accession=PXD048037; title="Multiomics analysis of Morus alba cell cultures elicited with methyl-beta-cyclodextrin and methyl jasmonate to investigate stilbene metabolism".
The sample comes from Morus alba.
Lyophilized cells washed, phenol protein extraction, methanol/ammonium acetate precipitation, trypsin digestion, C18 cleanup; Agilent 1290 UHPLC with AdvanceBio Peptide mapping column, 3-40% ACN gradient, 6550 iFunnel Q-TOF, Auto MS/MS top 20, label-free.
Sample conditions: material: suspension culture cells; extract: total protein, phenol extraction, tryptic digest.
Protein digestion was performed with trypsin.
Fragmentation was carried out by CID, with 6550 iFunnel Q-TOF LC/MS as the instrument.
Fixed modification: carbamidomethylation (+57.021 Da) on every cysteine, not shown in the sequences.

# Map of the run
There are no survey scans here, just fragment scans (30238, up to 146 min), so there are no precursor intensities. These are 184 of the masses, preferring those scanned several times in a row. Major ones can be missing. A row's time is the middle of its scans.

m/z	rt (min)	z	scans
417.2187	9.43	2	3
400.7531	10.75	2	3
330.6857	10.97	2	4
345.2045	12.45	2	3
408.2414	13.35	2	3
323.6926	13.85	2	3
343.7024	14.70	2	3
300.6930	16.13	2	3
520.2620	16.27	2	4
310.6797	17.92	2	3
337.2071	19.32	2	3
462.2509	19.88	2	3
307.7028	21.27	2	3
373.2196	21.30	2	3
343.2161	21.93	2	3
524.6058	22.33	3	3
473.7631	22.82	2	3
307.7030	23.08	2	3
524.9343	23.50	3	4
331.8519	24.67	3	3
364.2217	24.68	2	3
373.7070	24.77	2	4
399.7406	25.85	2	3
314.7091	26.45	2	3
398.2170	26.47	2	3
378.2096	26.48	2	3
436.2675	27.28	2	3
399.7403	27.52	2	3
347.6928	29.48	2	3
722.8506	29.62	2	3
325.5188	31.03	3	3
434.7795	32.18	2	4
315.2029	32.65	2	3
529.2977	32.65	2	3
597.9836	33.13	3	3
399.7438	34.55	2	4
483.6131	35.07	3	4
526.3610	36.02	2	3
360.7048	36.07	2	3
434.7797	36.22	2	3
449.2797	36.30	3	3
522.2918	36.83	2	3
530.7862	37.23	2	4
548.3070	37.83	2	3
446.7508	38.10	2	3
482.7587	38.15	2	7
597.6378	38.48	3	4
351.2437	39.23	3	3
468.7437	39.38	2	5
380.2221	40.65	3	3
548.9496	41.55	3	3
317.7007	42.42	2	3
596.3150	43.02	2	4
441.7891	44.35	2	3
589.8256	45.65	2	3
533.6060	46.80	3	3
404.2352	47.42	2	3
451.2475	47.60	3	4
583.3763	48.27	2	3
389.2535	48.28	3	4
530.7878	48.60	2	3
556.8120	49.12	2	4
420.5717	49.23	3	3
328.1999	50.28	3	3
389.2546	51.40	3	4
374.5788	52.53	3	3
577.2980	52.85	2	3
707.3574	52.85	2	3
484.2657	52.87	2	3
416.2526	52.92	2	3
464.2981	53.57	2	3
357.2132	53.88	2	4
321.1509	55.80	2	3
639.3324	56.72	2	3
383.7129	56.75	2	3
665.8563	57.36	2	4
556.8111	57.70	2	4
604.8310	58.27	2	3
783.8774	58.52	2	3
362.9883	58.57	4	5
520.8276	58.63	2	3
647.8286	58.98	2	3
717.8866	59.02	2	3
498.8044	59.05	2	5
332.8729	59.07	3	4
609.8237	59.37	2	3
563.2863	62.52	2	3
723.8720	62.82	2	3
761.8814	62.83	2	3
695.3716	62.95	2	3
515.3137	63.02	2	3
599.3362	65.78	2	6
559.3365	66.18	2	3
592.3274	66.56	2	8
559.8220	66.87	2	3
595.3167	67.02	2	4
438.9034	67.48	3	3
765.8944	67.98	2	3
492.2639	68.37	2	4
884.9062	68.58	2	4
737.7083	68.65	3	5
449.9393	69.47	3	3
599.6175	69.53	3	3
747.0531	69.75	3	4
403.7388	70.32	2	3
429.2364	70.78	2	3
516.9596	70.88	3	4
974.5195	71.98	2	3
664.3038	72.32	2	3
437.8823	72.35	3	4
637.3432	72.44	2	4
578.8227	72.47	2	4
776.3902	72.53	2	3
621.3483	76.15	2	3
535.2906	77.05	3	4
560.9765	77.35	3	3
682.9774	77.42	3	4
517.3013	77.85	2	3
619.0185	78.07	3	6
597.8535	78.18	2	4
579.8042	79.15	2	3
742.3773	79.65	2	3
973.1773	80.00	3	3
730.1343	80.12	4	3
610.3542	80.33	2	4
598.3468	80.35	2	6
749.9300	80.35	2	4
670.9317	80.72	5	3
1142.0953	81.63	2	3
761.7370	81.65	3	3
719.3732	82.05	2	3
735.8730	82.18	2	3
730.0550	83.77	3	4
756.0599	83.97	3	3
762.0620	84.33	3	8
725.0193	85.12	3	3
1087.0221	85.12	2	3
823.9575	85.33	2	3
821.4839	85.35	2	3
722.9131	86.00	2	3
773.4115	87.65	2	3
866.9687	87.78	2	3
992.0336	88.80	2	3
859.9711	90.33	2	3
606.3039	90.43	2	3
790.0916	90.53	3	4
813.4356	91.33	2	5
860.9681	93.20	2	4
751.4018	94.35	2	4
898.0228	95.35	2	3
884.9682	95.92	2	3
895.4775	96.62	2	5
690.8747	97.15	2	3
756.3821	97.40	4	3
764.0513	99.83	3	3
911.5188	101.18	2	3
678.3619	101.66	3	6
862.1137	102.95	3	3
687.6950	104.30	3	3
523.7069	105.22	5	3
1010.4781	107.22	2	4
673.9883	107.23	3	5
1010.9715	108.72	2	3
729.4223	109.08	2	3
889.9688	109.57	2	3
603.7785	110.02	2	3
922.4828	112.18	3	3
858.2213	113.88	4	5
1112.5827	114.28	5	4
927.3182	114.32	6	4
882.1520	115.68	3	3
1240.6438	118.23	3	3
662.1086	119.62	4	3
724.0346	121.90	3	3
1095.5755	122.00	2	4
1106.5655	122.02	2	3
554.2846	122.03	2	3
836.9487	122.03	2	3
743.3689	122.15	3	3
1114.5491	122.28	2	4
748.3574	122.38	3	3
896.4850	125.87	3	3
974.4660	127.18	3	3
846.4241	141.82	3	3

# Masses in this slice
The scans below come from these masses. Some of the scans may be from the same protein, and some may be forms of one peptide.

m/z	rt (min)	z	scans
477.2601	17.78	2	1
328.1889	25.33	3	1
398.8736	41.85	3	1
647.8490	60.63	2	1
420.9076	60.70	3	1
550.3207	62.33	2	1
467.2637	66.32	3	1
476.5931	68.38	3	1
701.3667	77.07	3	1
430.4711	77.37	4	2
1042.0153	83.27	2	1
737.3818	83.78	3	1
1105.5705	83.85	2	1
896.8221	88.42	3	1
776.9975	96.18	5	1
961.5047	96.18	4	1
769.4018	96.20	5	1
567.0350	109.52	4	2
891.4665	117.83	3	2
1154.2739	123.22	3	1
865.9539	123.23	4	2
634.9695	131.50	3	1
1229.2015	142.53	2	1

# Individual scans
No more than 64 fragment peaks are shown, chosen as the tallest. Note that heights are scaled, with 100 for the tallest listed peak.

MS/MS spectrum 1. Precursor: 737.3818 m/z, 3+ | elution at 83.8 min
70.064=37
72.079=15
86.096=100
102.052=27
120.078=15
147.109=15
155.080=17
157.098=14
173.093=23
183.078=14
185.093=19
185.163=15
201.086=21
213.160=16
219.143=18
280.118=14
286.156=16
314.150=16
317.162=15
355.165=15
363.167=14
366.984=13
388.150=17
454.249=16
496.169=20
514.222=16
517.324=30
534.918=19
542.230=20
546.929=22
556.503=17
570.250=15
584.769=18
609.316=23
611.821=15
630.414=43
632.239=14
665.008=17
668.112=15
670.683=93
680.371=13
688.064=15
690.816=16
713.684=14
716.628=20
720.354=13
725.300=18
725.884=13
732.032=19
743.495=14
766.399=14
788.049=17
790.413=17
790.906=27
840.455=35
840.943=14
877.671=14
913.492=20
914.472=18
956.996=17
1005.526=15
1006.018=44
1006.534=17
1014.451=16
Peptide: EAPSFVEQATEQQILVTGIK with a sodium ion in place of a proton (+21.982 Da) (unlocalised)
ID confidence: low, 40%
Fragment assignments:
- 70.064: imm(P)
- 72.079: imm(V)
- 86.096: imm(L/I)
- 102.052: a1
- 120.078: imm(F)
- 147.109: y1
- 173.093: a2
- 183.078: b2-H2O
- 201.086: b2
- 514.222: b5-H2O
- 517.324: y5
- 630.414: y6
- 670.683: y18+++
- 725.884: y13++
- 743.495: y7
- 790.413: y14++
- 913.492: y16++
- 956.996: y17++
- 1005.526: y18++

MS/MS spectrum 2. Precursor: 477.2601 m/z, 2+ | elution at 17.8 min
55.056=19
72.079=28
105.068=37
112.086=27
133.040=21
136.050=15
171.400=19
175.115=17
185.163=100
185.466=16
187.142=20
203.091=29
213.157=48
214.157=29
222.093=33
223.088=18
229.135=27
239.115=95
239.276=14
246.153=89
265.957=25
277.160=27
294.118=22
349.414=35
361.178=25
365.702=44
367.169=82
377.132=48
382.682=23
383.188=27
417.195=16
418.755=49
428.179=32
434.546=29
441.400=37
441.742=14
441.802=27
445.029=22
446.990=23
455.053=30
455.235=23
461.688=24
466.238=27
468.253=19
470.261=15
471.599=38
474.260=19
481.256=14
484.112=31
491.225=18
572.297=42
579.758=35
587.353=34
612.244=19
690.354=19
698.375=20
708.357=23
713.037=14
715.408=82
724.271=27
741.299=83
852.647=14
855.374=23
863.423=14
Peptide: THQLIDAR
ID confidence: very high, 99%
Fragment assignments:
- 112.086: imm(R-NH3)
- 175.115: y1
- 239.115: b2
- 246.153: y2
- 361.178: y3
- 367.169: b3
- 468.253: prec-H2O++
- 474.260: y4
- 587.353: y5
- 690.354: b6-H2O
- 698.375: y6-NH3
- 708.357: b6
- 715.408: y6

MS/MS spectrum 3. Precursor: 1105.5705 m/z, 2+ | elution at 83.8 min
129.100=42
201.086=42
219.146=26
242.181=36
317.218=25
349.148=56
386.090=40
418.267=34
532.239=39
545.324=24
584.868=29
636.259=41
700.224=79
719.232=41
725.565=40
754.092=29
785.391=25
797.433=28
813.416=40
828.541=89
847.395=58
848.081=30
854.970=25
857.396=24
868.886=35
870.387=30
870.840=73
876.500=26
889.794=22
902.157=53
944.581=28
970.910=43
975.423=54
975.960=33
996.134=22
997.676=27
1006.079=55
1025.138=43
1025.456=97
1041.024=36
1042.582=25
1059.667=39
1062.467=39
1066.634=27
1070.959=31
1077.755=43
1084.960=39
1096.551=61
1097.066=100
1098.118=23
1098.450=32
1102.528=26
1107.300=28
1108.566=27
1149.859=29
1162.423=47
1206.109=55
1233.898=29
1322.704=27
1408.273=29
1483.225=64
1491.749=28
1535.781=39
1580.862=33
Peptide: EAPSFVEQATEQQILVTGIK + a sodium ion in place of a proton (+21.982 Da) (site open)
ID confidence: low, 40%
Fragment assignments:
- 129.100: y1-H2O
- 201.086: b2
- 317.218: y3
- 418.267: y4
- 532.239: b5

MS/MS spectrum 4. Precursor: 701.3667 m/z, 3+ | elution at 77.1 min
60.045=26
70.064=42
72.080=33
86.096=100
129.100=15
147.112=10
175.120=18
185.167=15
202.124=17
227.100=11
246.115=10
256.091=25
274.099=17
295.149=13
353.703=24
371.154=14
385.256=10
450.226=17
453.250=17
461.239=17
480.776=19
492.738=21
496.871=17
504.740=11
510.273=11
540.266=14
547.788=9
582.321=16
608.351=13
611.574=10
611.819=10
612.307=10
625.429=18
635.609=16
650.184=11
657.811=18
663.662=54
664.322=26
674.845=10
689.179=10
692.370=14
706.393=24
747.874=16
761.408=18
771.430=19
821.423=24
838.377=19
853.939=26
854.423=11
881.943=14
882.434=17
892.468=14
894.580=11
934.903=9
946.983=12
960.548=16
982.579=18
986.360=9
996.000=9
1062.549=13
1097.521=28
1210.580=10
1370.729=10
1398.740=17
Peptide: unassigned

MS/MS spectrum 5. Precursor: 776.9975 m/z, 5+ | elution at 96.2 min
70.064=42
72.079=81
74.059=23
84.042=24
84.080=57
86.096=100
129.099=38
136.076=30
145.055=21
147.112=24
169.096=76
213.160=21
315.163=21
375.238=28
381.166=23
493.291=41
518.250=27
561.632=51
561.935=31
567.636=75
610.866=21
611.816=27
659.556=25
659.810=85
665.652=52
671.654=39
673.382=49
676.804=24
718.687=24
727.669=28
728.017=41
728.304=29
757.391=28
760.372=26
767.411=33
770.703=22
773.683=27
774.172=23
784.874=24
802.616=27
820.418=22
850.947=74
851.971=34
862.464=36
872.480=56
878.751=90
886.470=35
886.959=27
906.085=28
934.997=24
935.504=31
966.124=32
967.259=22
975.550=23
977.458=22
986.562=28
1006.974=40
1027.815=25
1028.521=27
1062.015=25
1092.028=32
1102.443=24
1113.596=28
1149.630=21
Peptide: KGSITSVQAIYVPADDLTDPAPATTFAHLDATTVLSR plus a potassium ion in place of a proton (+37.956 Da), site not determined
ID confidence: low, 40%
Fragment assignments:
- 70.064: imm(P)
- 72.079: imm(V)
- 74.059: imm(T)
- 84.080: imm(K-NH3)
- 86.096: imm(L/I)
- 136.076: imm(Y)
- 169.096: b2-NH3
- 213.160: internal VL
- 315.163: internal SVQ
- 375.238: y3
- 493.291: b10++
- 567.636: y16+++
- 673.382: b7
- 757.391: b15-NH3++
- 850.947: y16++
- 862.464: y8
- 872.480: b9
- 878.751: y25+++
- 886.470: y17++
- 934.997: y18++
- 935.504: y18++ iso1
- 966.124: y27+++
- 975.550: y9
- 1006.974: b19++
- 1062.015: y20++

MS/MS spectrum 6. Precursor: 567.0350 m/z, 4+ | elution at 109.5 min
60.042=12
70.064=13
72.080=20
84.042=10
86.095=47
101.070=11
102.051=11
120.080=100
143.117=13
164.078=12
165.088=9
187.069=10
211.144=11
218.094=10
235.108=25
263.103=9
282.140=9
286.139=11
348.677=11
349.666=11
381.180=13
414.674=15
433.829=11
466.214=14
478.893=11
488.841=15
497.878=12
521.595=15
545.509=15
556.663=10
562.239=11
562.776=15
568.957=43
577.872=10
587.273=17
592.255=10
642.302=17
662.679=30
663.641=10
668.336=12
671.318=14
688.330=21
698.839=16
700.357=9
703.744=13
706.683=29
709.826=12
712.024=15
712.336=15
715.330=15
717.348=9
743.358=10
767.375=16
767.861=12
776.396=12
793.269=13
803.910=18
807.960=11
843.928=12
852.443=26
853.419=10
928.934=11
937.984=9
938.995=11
Peptide: FDEGLPPILTALEVQDNSIR with a potassium ion in place of a proton (+37.956 Da); the site is not settled
ID confidence: low, 40%
Fragment assignments:
- 70.064: imm(P)
- 72.080: imm(V)
- 86.095: imm(L/I)
- 101.070: imm(Q)
- 120.080: imm(F)
- 235.108: a2
- 263.103: b2
- 562.776: prec-NH3++++
- 587.273: y5-NH3
- 642.302: y11++
- 698.839: y12++
- 715.330: y6-NH3
- 803.910: y14++
- 843.928: y15-NH3++
- 852.443: y15++

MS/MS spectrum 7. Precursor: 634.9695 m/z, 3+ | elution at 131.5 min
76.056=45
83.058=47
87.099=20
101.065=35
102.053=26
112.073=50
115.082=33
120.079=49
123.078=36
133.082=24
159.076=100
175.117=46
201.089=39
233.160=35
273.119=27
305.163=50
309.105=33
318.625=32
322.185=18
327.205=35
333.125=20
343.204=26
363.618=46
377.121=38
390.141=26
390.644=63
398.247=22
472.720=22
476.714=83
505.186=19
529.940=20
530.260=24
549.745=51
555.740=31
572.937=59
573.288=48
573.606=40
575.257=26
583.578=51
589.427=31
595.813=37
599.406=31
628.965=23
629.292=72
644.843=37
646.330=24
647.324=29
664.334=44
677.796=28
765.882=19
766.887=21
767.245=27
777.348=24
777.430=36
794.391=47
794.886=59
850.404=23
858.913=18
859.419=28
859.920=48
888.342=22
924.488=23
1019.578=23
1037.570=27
Peptide: DAEGQDVLLFIDNIFR + a calcium ion in place of two protons (+37.947 Da) (site open)
ID confidence: high, 90%
Fragment assignments:
- 102.053: imm(E)
- 120.079: imm(F)
- 159.076: a2
- 175.117: y1
- 305.163: y2-NH3
- 322.185: y2
- 628.965: prec-H2O+++
- 629.292: prec-NH3+++
- 646.330: y5-H2O
- 664.334: y5
- 765.882: y12++
- 777.430: y6
- 794.391: y13++
- 794.886: y13++ iso1
- 850.404: y14-NH3++
- 858.913: y14++
- 859.419: y14++ iso1
- 859.920: y14++ iso2
- 924.488: y7
- 1037.570: y8

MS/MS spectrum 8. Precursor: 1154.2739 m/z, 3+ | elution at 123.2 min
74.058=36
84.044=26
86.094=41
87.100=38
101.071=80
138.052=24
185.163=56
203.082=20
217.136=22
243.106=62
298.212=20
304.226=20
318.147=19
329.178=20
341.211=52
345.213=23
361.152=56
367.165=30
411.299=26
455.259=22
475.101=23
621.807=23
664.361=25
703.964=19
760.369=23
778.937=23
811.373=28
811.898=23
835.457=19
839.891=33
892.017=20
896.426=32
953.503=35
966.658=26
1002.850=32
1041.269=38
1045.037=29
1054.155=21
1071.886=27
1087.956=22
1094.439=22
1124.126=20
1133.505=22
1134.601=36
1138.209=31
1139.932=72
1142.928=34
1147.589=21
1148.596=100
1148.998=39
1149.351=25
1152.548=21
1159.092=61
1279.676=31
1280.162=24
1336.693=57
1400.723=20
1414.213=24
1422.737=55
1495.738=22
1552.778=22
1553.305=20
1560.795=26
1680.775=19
Peptide: VLQNYK[Carbamyl]NLQDIIAILGMDELSEDDKLTVAR
ID confidence: low, 40%
Fragment assignments:
- 74.058: imm(T)
- 84.044: imm(E-H2O)
- 86.094: imm(L/I)
- 101.071: imm(Q)
- 185.163: a2
- 298.212: internal IIA
- 341.211: b3
- 455.259: b4
- 621.807: b10-NH3++
- 778.937: b13++
- 811.373: y14++
- 835.457: b14++
- 839.891: y15++
- 892.017: b15++
- 896.426: y16++
- 1045.037: y19++
- 1148.596: prec-NH3+++
- 1159.092: y21++
- 1279.676: y23++
- 1336.693: y24++
- 1560.795: y27++

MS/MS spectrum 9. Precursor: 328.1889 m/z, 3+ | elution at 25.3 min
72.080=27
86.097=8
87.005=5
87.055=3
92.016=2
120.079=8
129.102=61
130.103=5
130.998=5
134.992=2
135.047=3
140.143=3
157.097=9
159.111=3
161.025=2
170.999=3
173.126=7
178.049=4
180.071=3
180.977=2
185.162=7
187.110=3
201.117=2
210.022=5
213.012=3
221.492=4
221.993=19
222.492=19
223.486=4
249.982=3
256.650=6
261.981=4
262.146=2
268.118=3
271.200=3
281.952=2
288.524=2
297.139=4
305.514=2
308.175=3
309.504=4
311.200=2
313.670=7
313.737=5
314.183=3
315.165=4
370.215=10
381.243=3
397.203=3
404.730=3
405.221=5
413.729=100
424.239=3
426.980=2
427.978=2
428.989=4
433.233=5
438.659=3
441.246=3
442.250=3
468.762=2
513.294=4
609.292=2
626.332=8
Peptide: GVSLNHISR
ID confidence: high, 85%
Fragment assignments:
- 72.080: imm(V)
- 86.097: imm(L/I)
- 87.055: imm(N)
- 129.102: a2
- 157.097: b2
- 256.650: y4++
- 262.146: y2
- 313.670: y5++
- 315.165: internal SLN
- 370.215: y6++
- 404.730: y7-H2O++
- 405.221: y7-NH3++
- 413.729: y7++
- 626.332: y5

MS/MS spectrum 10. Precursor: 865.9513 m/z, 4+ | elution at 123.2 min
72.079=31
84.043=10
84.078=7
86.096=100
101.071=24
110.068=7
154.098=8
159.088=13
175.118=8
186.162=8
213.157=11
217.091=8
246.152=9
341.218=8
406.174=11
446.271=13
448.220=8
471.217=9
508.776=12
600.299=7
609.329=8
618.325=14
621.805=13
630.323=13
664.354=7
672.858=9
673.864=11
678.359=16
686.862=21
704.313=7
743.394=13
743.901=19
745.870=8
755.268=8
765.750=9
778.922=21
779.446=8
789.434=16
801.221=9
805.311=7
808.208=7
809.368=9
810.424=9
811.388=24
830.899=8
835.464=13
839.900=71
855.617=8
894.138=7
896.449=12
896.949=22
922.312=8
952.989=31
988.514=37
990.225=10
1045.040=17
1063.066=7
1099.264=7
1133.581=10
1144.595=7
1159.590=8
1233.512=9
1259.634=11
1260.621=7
Peptide: VLQNYK[Carbamyl]NLQDIIAILGMDELSEDDKLTVAR
ID confidence: moderate, 65%
Fragment assignments:
- 72.079: imm(V)
- 84.043: imm(E-H2O)
- 86.096: imm(L/I)
- 101.071: imm(Q)
- 175.118: y1
- 213.157: b2
- 246.152: y2
- 341.218: b3
- 406.174: internal QNY
- 446.271: y4
- 471.217: internal NLQD
- 508.776: b8++
- 618.325: b5
- 621.805: b10-NH3++
- 630.323: b10++
- 678.359: b11-NH3++
- 686.862: b11++
- 743.394: b12++
- 743.901: b12++ iso1
- 745.870: y13++
- 778.922: b13++
- 789.434: b6
- 811.388: y14++
- 830.899: y15-H2O++
- 835.464: b14++
- 839.900: y15++
- 896.449: y16++
- 896.949: y16++ iso1
- 952.989: y17++
- 988.514: y18++
- 1045.040: y19++
- 1133.581: y10
- 1144.595: b9
- 1259.634: b10

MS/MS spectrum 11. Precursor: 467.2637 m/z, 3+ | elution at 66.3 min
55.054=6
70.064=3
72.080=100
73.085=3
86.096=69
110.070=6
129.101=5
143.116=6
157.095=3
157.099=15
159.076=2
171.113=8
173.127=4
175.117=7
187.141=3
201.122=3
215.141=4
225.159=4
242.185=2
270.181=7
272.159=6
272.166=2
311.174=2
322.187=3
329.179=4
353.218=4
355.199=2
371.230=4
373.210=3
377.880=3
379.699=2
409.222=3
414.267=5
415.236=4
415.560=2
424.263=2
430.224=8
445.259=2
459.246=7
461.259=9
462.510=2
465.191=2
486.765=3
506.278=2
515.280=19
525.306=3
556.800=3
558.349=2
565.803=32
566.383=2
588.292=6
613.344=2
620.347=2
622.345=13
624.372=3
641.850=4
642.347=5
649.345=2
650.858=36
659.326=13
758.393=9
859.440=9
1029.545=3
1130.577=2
Peptide: VGLTGLTVAEHFR
ID confidence: very high, 99%
Fragment assignments:
- 72.080: imm(V)
- 73.085: imm(V) iso1
- 86.096: imm(L/I)
- 110.070: imm(H)
- 129.101: a2
- 143.116: internal GL-CO
- 157.099: b2
- 159.076: internal TG
- 171.113: internal GL
- 173.127: internal TV-CO
- 175.117: y1
- 201.122: internal TV
- 215.141: internal LT
- 242.185: a3
- 270.181: b3
- 272.159: internal GLT
- 322.187: y2
- 353.218: b4-H2O
- 371.230: b4
- 373.210: internal TGLT
- 379.699: y6++
- 430.224: y7++
- 459.246: y3
- 461.259: prec-H2O+++
- 486.765: y8++
- 506.278: y9-H2O++
- 515.280: y9++
- 556.800: y10-H2O++
- 565.803: y10++
- 588.292: y4
- 613.344: b12++
- 622.345: y11++
- 624.372: b7-H2O
- 641.850: y12-H2O++
- 642.347: y12-NH3++
- 650.858: y12++
- 659.326: y5
- 758.393: y6
- 859.440: y7
- 1029.545: y9
- 1130.577: y10

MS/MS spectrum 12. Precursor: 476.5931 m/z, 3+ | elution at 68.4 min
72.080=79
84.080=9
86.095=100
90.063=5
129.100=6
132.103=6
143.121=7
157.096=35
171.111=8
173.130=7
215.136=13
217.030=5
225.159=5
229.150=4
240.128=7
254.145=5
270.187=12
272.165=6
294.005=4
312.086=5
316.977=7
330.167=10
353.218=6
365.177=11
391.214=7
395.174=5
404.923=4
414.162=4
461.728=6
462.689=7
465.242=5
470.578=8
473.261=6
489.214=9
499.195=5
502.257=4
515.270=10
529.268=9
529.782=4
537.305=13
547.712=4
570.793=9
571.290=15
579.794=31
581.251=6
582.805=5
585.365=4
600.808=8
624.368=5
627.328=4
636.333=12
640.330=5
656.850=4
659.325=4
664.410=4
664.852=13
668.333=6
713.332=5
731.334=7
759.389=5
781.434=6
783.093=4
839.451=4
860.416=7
Against scan 11, the neutral mass is about 27.99 Da heavier. Recurring here: that scan's b2 and y5. Shifted by that mass, divided by the ion's charge: scan 11's b12++ to 627.328, y9++ to 529.268, y10++ to 579.794, y11++ to 636.333, y12++ to 664.852.
Peptide: VGLTGLT[Formyl]VAEHFR
ID confidence: low, 60%
Not ruled out: VGLT[Formyl]GLTVAEHFR - very low, 15%
Localization is not certain.
Fragment assignments under the best match:
- 72.080: imm(V)
- 86.095: imm(L/I)
- 129.100: a2
- 157.096: b2
- 171.111: internal GL
- 215.136: internal LT
- 330.167: y5++
- 353.218: b4-H2O
- 529.268: y9++
- 570.793: y10-H2O++
- 571.290: y10-NH3++
- 579.794: y10++
- 627.328: b12++
- 636.333: y11++
- 659.325: y5
- 664.852: y12++

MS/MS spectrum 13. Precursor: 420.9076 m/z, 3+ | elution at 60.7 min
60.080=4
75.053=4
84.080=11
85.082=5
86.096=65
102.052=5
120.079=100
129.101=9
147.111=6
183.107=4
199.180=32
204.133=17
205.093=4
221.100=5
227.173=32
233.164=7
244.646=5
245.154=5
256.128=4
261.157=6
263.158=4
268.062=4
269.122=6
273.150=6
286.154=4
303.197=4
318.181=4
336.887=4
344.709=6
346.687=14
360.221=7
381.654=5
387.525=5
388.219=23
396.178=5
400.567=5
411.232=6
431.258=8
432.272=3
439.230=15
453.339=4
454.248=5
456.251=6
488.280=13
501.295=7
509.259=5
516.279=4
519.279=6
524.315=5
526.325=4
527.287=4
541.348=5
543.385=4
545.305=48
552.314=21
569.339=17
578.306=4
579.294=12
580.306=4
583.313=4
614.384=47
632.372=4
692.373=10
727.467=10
Peptide: GGK[Carbamyl]IGLFGGAGVGK
ID confidence: moderate, 80%
Not ruled out: [Carbamyl]-GGKIGLFGGAGVGK - very low, 10%
Localization is not certain.
Fragment assignments under the best match:
- 84.080: imm(K-NH3)
- 86.096: imm(L/I)
- 120.079: imm(F)
- 129.101: y1-H2O
- 147.111: y1
- 204.133: y2
- 233.164: internal LF-CO
- 244.646: y6++
- 261.157: internal LF
- 269.122: b3-NH3
- 273.150: y7++
- 286.154: b3
- 303.197: y3
- 318.181: internal GLF
- 346.687: y8++
- 360.221: y4
- 431.258: y5
- 439.230: b5-NH3
- 456.251: b5
- 488.280: y6
- 545.305: y7
- 552.314: b6-NH3
- 569.339: b6
- 692.373: y8

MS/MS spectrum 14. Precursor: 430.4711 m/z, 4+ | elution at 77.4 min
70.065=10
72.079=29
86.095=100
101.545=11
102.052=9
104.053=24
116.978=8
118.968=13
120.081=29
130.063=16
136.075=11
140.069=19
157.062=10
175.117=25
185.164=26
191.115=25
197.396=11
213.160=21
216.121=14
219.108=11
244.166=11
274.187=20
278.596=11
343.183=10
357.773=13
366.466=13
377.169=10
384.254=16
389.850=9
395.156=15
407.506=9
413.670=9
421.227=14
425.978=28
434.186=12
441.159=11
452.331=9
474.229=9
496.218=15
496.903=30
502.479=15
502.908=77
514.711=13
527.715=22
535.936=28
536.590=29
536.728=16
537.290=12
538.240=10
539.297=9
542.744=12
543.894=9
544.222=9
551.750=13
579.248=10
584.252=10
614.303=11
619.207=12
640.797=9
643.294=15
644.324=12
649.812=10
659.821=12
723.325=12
Peptide: not identified

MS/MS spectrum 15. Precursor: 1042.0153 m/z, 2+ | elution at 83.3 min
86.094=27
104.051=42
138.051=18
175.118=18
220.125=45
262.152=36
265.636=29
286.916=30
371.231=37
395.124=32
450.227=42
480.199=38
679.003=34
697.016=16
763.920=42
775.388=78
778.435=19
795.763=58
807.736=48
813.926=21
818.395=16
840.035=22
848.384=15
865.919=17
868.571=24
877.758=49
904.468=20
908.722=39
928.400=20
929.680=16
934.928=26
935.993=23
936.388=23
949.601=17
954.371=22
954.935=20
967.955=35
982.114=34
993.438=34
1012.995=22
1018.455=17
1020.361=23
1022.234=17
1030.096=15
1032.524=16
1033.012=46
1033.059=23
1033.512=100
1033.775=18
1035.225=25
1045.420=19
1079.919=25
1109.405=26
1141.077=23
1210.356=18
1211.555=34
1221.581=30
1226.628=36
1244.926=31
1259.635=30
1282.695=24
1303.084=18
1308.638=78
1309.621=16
Peptide: not identified

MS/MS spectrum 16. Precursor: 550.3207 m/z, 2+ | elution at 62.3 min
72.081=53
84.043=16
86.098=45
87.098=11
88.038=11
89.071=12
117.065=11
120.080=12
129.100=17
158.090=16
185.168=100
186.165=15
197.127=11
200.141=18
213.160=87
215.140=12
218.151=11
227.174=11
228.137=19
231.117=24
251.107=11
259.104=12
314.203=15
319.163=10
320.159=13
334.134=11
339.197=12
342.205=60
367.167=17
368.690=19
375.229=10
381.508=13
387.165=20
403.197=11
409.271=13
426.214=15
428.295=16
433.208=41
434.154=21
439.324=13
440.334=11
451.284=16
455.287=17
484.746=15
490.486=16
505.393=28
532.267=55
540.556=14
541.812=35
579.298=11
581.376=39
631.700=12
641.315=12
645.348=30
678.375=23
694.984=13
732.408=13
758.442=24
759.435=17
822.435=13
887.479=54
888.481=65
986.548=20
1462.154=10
Peptide: LVELLVEER
ID confidence: very high, 99%
Fragment assignments:
- 72.081: imm(V)
- 84.043: imm(E-H2O)
- 86.098: imm(L/I)
- 158.090: y1-NH3
- 185.168: a2
- 213.160: b2
- 227.174: internal LL
- 314.203: a3
- 342.205: b3
- 433.208: y3
- 455.287: b4
- 532.267: y4
- 541.812: prec-NH3++
- 645.348: y5
- 758.442: y6
- 887.479: y7
- 986.548: y8

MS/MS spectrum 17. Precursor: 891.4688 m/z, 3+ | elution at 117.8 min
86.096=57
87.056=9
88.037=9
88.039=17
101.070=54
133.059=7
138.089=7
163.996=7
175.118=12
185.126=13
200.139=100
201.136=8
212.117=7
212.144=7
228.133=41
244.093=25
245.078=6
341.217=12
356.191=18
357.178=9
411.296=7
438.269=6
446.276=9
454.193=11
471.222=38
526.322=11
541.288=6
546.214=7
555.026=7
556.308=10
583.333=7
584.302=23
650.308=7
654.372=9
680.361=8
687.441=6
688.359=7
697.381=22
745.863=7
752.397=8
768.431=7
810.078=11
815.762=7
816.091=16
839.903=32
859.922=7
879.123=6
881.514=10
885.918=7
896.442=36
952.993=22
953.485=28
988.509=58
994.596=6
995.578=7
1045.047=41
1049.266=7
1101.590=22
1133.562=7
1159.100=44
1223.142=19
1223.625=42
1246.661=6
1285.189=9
Peptide: NLQDIIAILGMDELSEDDKLTVAR
ID confidence: very high, 99%
Fragment assignments:
- 86.096: imm(L/I)
- 87.056: a1
- 88.039: imm(D)
- 101.070: imm(Q)
- 175.118: y1
- 200.139: a2
- 228.133: b2
- 244.093: internal QD
- 245.078: internal DE
- 356.191: b3
- 357.178: internal LQD
- 411.296: internal IIAI
- 446.276: y4
- 454.193: b4-NH3
- 471.222: b4
- 556.308: a5
- 584.302: b5
- 680.361: b6-NH3
- 687.441: y6
- 688.359: y12++
- 697.381: b6
- 745.863: y13++
- 768.431: b7
- 815.762: y22+++
- 816.091: y22+++ iso1
- 839.903: y15++
- 881.514: b8
- 896.442: y16++
- 952.993: y17++
- 988.509: y18++
- 994.596: b9
- 1045.047: y19++
- 1101.590: y20++
- 1133.562: y10
- 1159.100: y21++
- 1223.142: y22++
- 1246.661: y11

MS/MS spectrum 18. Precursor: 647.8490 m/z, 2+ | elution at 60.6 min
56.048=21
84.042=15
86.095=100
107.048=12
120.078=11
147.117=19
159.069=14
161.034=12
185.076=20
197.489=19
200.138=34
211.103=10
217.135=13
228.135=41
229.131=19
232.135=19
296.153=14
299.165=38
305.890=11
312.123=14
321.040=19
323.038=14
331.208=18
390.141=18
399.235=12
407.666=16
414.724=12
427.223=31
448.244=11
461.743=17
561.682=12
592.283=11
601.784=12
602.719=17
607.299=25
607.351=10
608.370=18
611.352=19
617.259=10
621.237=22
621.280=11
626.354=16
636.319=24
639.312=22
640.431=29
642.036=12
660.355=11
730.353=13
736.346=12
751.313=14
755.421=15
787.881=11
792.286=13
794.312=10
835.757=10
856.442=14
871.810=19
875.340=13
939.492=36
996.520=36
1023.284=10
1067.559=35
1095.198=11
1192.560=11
Peptide: INAGANFYIVGR
ID confidence: very high, 99%
Fragment assignments:
- 86.095: imm(L/I)
- 120.078: imm(F)
- 200.138: a2
- 211.103: b2-NH3
- 228.135: b2
- 232.135: y2
- 299.165: b3
- 331.208: y3
- 399.235: a5
- 427.223: b5
- 461.743: y8-NH3++
- 607.351: y5
- 939.492: y8
- 996.520: y9
- 1067.559: y10

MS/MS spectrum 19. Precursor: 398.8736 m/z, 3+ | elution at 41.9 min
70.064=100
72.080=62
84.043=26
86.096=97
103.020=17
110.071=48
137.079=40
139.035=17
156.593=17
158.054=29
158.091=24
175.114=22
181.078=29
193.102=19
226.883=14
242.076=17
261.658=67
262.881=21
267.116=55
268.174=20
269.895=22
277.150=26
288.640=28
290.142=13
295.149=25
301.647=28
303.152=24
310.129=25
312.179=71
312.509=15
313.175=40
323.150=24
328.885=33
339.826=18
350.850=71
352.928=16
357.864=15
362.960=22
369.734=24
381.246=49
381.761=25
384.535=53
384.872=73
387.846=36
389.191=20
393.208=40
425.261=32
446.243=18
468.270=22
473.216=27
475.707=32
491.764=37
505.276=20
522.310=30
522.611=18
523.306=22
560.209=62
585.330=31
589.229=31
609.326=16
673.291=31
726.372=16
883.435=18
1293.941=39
Peptide: [Carbamyl]-TDHYLPIHR
ID confidence: moderate, 80%
Fragment assignments:
- 70.064: imm(P)
- 86.096: imm(L/I)
- 110.071: imm(H)
- 156.593: y2++
- 158.091: y1-NH3
- 242.076: b2-H2O
- 261.658: y4++
- 295.149: y2-NH3
- 312.179: y2
- 312.509: y7+++
- 425.261: y3
- 468.270: y7++
- 522.310: y4
- 560.209: b4
- 673.291: b5
- 883.435: b7

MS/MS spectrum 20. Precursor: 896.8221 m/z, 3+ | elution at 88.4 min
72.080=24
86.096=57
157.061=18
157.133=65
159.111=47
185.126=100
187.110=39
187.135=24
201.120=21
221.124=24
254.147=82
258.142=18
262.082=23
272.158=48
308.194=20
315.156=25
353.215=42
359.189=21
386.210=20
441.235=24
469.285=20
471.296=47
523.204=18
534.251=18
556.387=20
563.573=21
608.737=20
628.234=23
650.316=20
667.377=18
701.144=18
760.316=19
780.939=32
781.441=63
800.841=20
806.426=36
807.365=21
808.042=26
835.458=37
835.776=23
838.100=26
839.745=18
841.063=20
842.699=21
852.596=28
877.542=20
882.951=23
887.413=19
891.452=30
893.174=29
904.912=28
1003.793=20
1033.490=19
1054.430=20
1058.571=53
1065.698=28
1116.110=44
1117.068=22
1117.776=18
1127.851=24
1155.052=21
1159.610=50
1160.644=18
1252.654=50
Peptide: AISVSDPIVSVNWLHENLKDPNLK
ID confidence: high, 90%
Fragment assignments:
- 72.080: imm(V)
- 86.096: imm(L/I)
- 157.133: a2
- 185.126: b2
- 254.147: b3-H2O
- 272.158: b3
- 353.215: b4-H2O
- 471.296: y4
- 806.426: y21+++
- 1058.571: y18++
- 1116.110: y19++
- 1159.610: y20++
- 1252.654: y22++

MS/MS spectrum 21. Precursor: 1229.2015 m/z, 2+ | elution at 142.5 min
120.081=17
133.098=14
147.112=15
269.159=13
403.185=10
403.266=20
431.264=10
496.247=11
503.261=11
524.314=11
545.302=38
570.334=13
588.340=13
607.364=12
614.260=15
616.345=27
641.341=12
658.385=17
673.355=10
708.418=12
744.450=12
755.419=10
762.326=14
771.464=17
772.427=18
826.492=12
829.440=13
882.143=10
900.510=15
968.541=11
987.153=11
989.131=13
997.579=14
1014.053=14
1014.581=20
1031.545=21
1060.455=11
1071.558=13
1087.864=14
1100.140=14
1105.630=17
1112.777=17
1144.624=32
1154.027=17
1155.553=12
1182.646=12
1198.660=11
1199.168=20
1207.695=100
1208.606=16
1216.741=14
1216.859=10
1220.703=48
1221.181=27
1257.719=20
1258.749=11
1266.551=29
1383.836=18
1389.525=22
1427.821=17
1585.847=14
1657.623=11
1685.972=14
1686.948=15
Peptide: IGLFGGAGVGK[Carbamyl]TVLIMELINNVAK
ID confidence: high, 90%
Fragment assignments:
- 120.081: imm(F)
- 147.112: y1
- 403.266: a4
- 431.264: b4
- 545.302: b6
- 616.345: b7
- 658.385: y6
- 673.355: b8
- 771.464: y7
- 772.427: b9
- 829.440: b10
- 900.510: y8
- 1014.053: b20++
- 1031.545: y9
- 1144.624: y10
- 1182.646: b13-H2O
- 1220.703: prec-NH3++
- 1257.719: y11
- 1685.972: y15
- 1686.948: b17

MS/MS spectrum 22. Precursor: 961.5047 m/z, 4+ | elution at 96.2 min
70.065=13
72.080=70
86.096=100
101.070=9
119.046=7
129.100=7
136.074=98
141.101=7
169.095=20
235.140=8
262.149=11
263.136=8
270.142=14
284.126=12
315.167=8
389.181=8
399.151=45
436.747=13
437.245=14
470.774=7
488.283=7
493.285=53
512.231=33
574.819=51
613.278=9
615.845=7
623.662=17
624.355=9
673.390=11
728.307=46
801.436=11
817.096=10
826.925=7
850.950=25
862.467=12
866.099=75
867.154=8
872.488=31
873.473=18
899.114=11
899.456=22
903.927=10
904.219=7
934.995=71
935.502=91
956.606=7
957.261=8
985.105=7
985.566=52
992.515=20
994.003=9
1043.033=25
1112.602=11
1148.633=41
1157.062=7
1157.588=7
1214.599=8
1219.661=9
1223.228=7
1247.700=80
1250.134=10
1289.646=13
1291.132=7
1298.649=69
Peptide: KGSITSVQAIYVPADDLTDPAPATTFAHLDATTVLSR
ID confidence: high, 90%
Fragment assignments:
- 70.065: imm(P)
- 72.080: imm(V)
- 86.096: imm(L/I)
- 101.070: imm(Q)
- 136.074: imm(Y)
- 169.095: b2-NH3
- 235.140: b5-H2O++
- 262.149: y2
- 284.126: internal PAD
- 315.167: internal SVQ
- 399.151: internal PADD
- 436.747: b9++
- 488.283: y9++
- 493.285: b10++
- 512.231: internal PADDL
- 574.819: b11++
- 615.845: b12-NH3++
- 623.662: y18+++
- 624.355: b12++
- 673.390: b7
- 801.436: b8
- 850.950: y16++
- 862.467: y8
- 866.099: y25+++
- 872.488: b9
- 899.114: y26+++
- 899.456: y26+++ iso1
- 934.995: y18++
- 935.502: y18++ iso1
- 957.261: prec-NH3++++
- 985.566: b10
- 992.515: y19++
- 1043.033: y20++
- 1112.602: y10
- 1148.633: b11
- 1214.599: y23++
- 1247.700: b12
- 1250.134: y24++
- 1289.646: y25-H2O++
- 1298.649: y25++

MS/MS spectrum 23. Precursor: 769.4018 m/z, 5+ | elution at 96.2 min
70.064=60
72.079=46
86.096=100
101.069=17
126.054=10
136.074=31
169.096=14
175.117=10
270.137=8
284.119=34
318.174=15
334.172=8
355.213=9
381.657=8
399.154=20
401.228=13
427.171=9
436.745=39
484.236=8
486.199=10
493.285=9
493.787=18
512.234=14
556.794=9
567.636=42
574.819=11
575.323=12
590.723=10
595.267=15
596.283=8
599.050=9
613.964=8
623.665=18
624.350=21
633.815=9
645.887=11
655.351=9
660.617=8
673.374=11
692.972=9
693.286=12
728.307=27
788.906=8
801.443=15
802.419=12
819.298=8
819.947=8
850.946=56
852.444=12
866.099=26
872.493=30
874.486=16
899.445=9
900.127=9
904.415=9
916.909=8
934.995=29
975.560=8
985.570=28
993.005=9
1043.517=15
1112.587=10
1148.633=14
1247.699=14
Same neutral mass as scan 22, in a different charge state and at about the same time. Recurring here: scan 22's b11++, b12, b12++, y10, y16++, y18++, y18+++ and y25+++.
Peptide: KGSITSVQAIYVPADDLTDPAPATTFAHLDATTVLSR
ID confidence: high, 90%
Fragment assignments:
- 70.064: imm(P)
- 72.079: imm(V)
- 86.096: imm(L/I)
- 136.074: imm(Y)
- 169.096: b2-NH3
- 175.117: y1
- 401.228: b8++
- 436.745: b9++
- 493.285: b10++
- 512.234: internal PADDL
- 567.636: y16+++
- 574.819: b11++
- 575.323: b11++ iso1
- 623.665: y18+++
- 624.350: b12++
- 801.443: b8
- 802.419: y15++
- 850.946: y16++
- 866.099: y25+++
- 872.493: b9
- 934.995: y18++
- 975.560: y9
- 985.570: b10
- 1112.587: y10
- 1148.633: b11
- 1247.699: b12

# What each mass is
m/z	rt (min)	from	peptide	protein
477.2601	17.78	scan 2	THQLIDAR	Sulfurtransferase (W9R534)
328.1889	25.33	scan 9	GVSLNHISR	VOC domain-containing protein (W9R0U6)
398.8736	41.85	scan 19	[Carbamyl]-TDHYLPIHR (uncertain)	ATP synthase subunit beta (W9R2H6), if the peptide is right
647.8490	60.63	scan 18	INAGANFYIVGR	sulfate adenylyltransferase (W9RXT4)
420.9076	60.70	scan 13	GGK[Carbamyl]IGLFGGAGVGK (site uncertain)	ATP synthase subunit beta (W9R2H6)
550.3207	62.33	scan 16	LVELLVEER	sulfate adenylyltransferase (W9RXT4)
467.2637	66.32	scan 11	VGLTGLTVAEHFR	ATP synthase subunit beta (W9R2H6)
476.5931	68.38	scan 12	VGLTGLT[Formyl]VAEHFR (uncertain)	ATP synthase subunit beta (W9R2H6), if the peptide is right
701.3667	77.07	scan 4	unknown	-
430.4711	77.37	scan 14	unknown	-
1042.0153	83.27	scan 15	unknown	-
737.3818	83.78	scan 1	EAPSFVEQATEQQILVTGIK and a sodium ion in place of a proton (+21.982 Da), position not fixed by the fragments (only a guess)	ATP synthase subunit beta (W9R2H6), if the peptide is right
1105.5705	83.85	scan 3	EAPSFVEQATEQQILVTGIK with a sodium ion in place of a proton (+21.982 Da); the site is not settled (only a guess)	ATP synthase subunit beta (W9R2H6), if the peptide is right
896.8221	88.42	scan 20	AISVSDPIVSVNWLHENLKDPNLK	Sulfurtransferase (W9R534)
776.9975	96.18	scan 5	KGSITSVQAIYVPADDLTDPAPATTFAHLDATTVLSR with a potassium ion in place of a proton (+37.956 Da) (unlocalised) (only a guess)	ATP synthase subunit beta (W9R2H6), if the peptide is right
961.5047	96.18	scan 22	KGSITSVQAIYVPADDLTDPAPATTFAHLDATTVLSR	ATP synthase subunit beta (W9R2H6)
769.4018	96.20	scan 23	KGSITSVQAIYVPADDLTDPAPATTFAHLDATTVLSR	ATP synthase subunit beta (W9R2H6)
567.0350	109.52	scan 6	FDEGLPPILTALEVQDNSIR and a potassium ion in place of a proton (+37.956 Da), position not fixed by the fragments (only a guess)	ATP synthase subunit beta (W9R2H6), if the peptide is right
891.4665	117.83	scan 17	NLQDIIAILGMDELSEDDKLTVAR	ATP synthase subunit beta (W9R2H6)
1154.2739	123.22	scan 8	VLQNYK[Carbamyl]NLQDIIAILGMDELSEDDKLTVAR (only a guess)	ATP synthase subunit beta (W9R2H6), if the peptide is right
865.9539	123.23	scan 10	VLQNYK[Carbamyl]NLQDIIAILGMDELSEDDKLTVAR (uncertain)	ATP synthase subunit beta (W9R2H6), if the peptide is right
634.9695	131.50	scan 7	DAEGQDVLLFIDNIFR, carrying a calcium ion in place of two protons (+37.947 Da) at an undetermined site	ATP synthase subunit beta (W9R2H6)
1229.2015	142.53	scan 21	IGLFGGAGVGK[Carbamyl]TVLIMELINNVAK	ATP synthase subunit beta (W9R2H6)

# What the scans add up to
- Scans 2 and 20: 2 peptides of Sulfurtransferase (L484_003021, W9R534, Morus notabilis). These scans cover residues 75-98 and 264-271 of its 378 residues.
- Scans 7, 11, 13, 17, 21, 22 and 23: 6 peptides of ATP synthase subunit beta (L484_025862, W9R2H6, Morus notabilis). These scans cover residues 223-249, 308-336, 377-413 and 459-482 of its 555 residues. Scans 1, 3, 5, 6, 8, 10, 12 and 19 may belong here too.
- Scans 16 and 18: 2 peptides of sulfate adenylyltransferase (L484_013341, W9RXT4, Morus notabilis). These scans cover residues 60-68 and 341-352 of its 539 residues.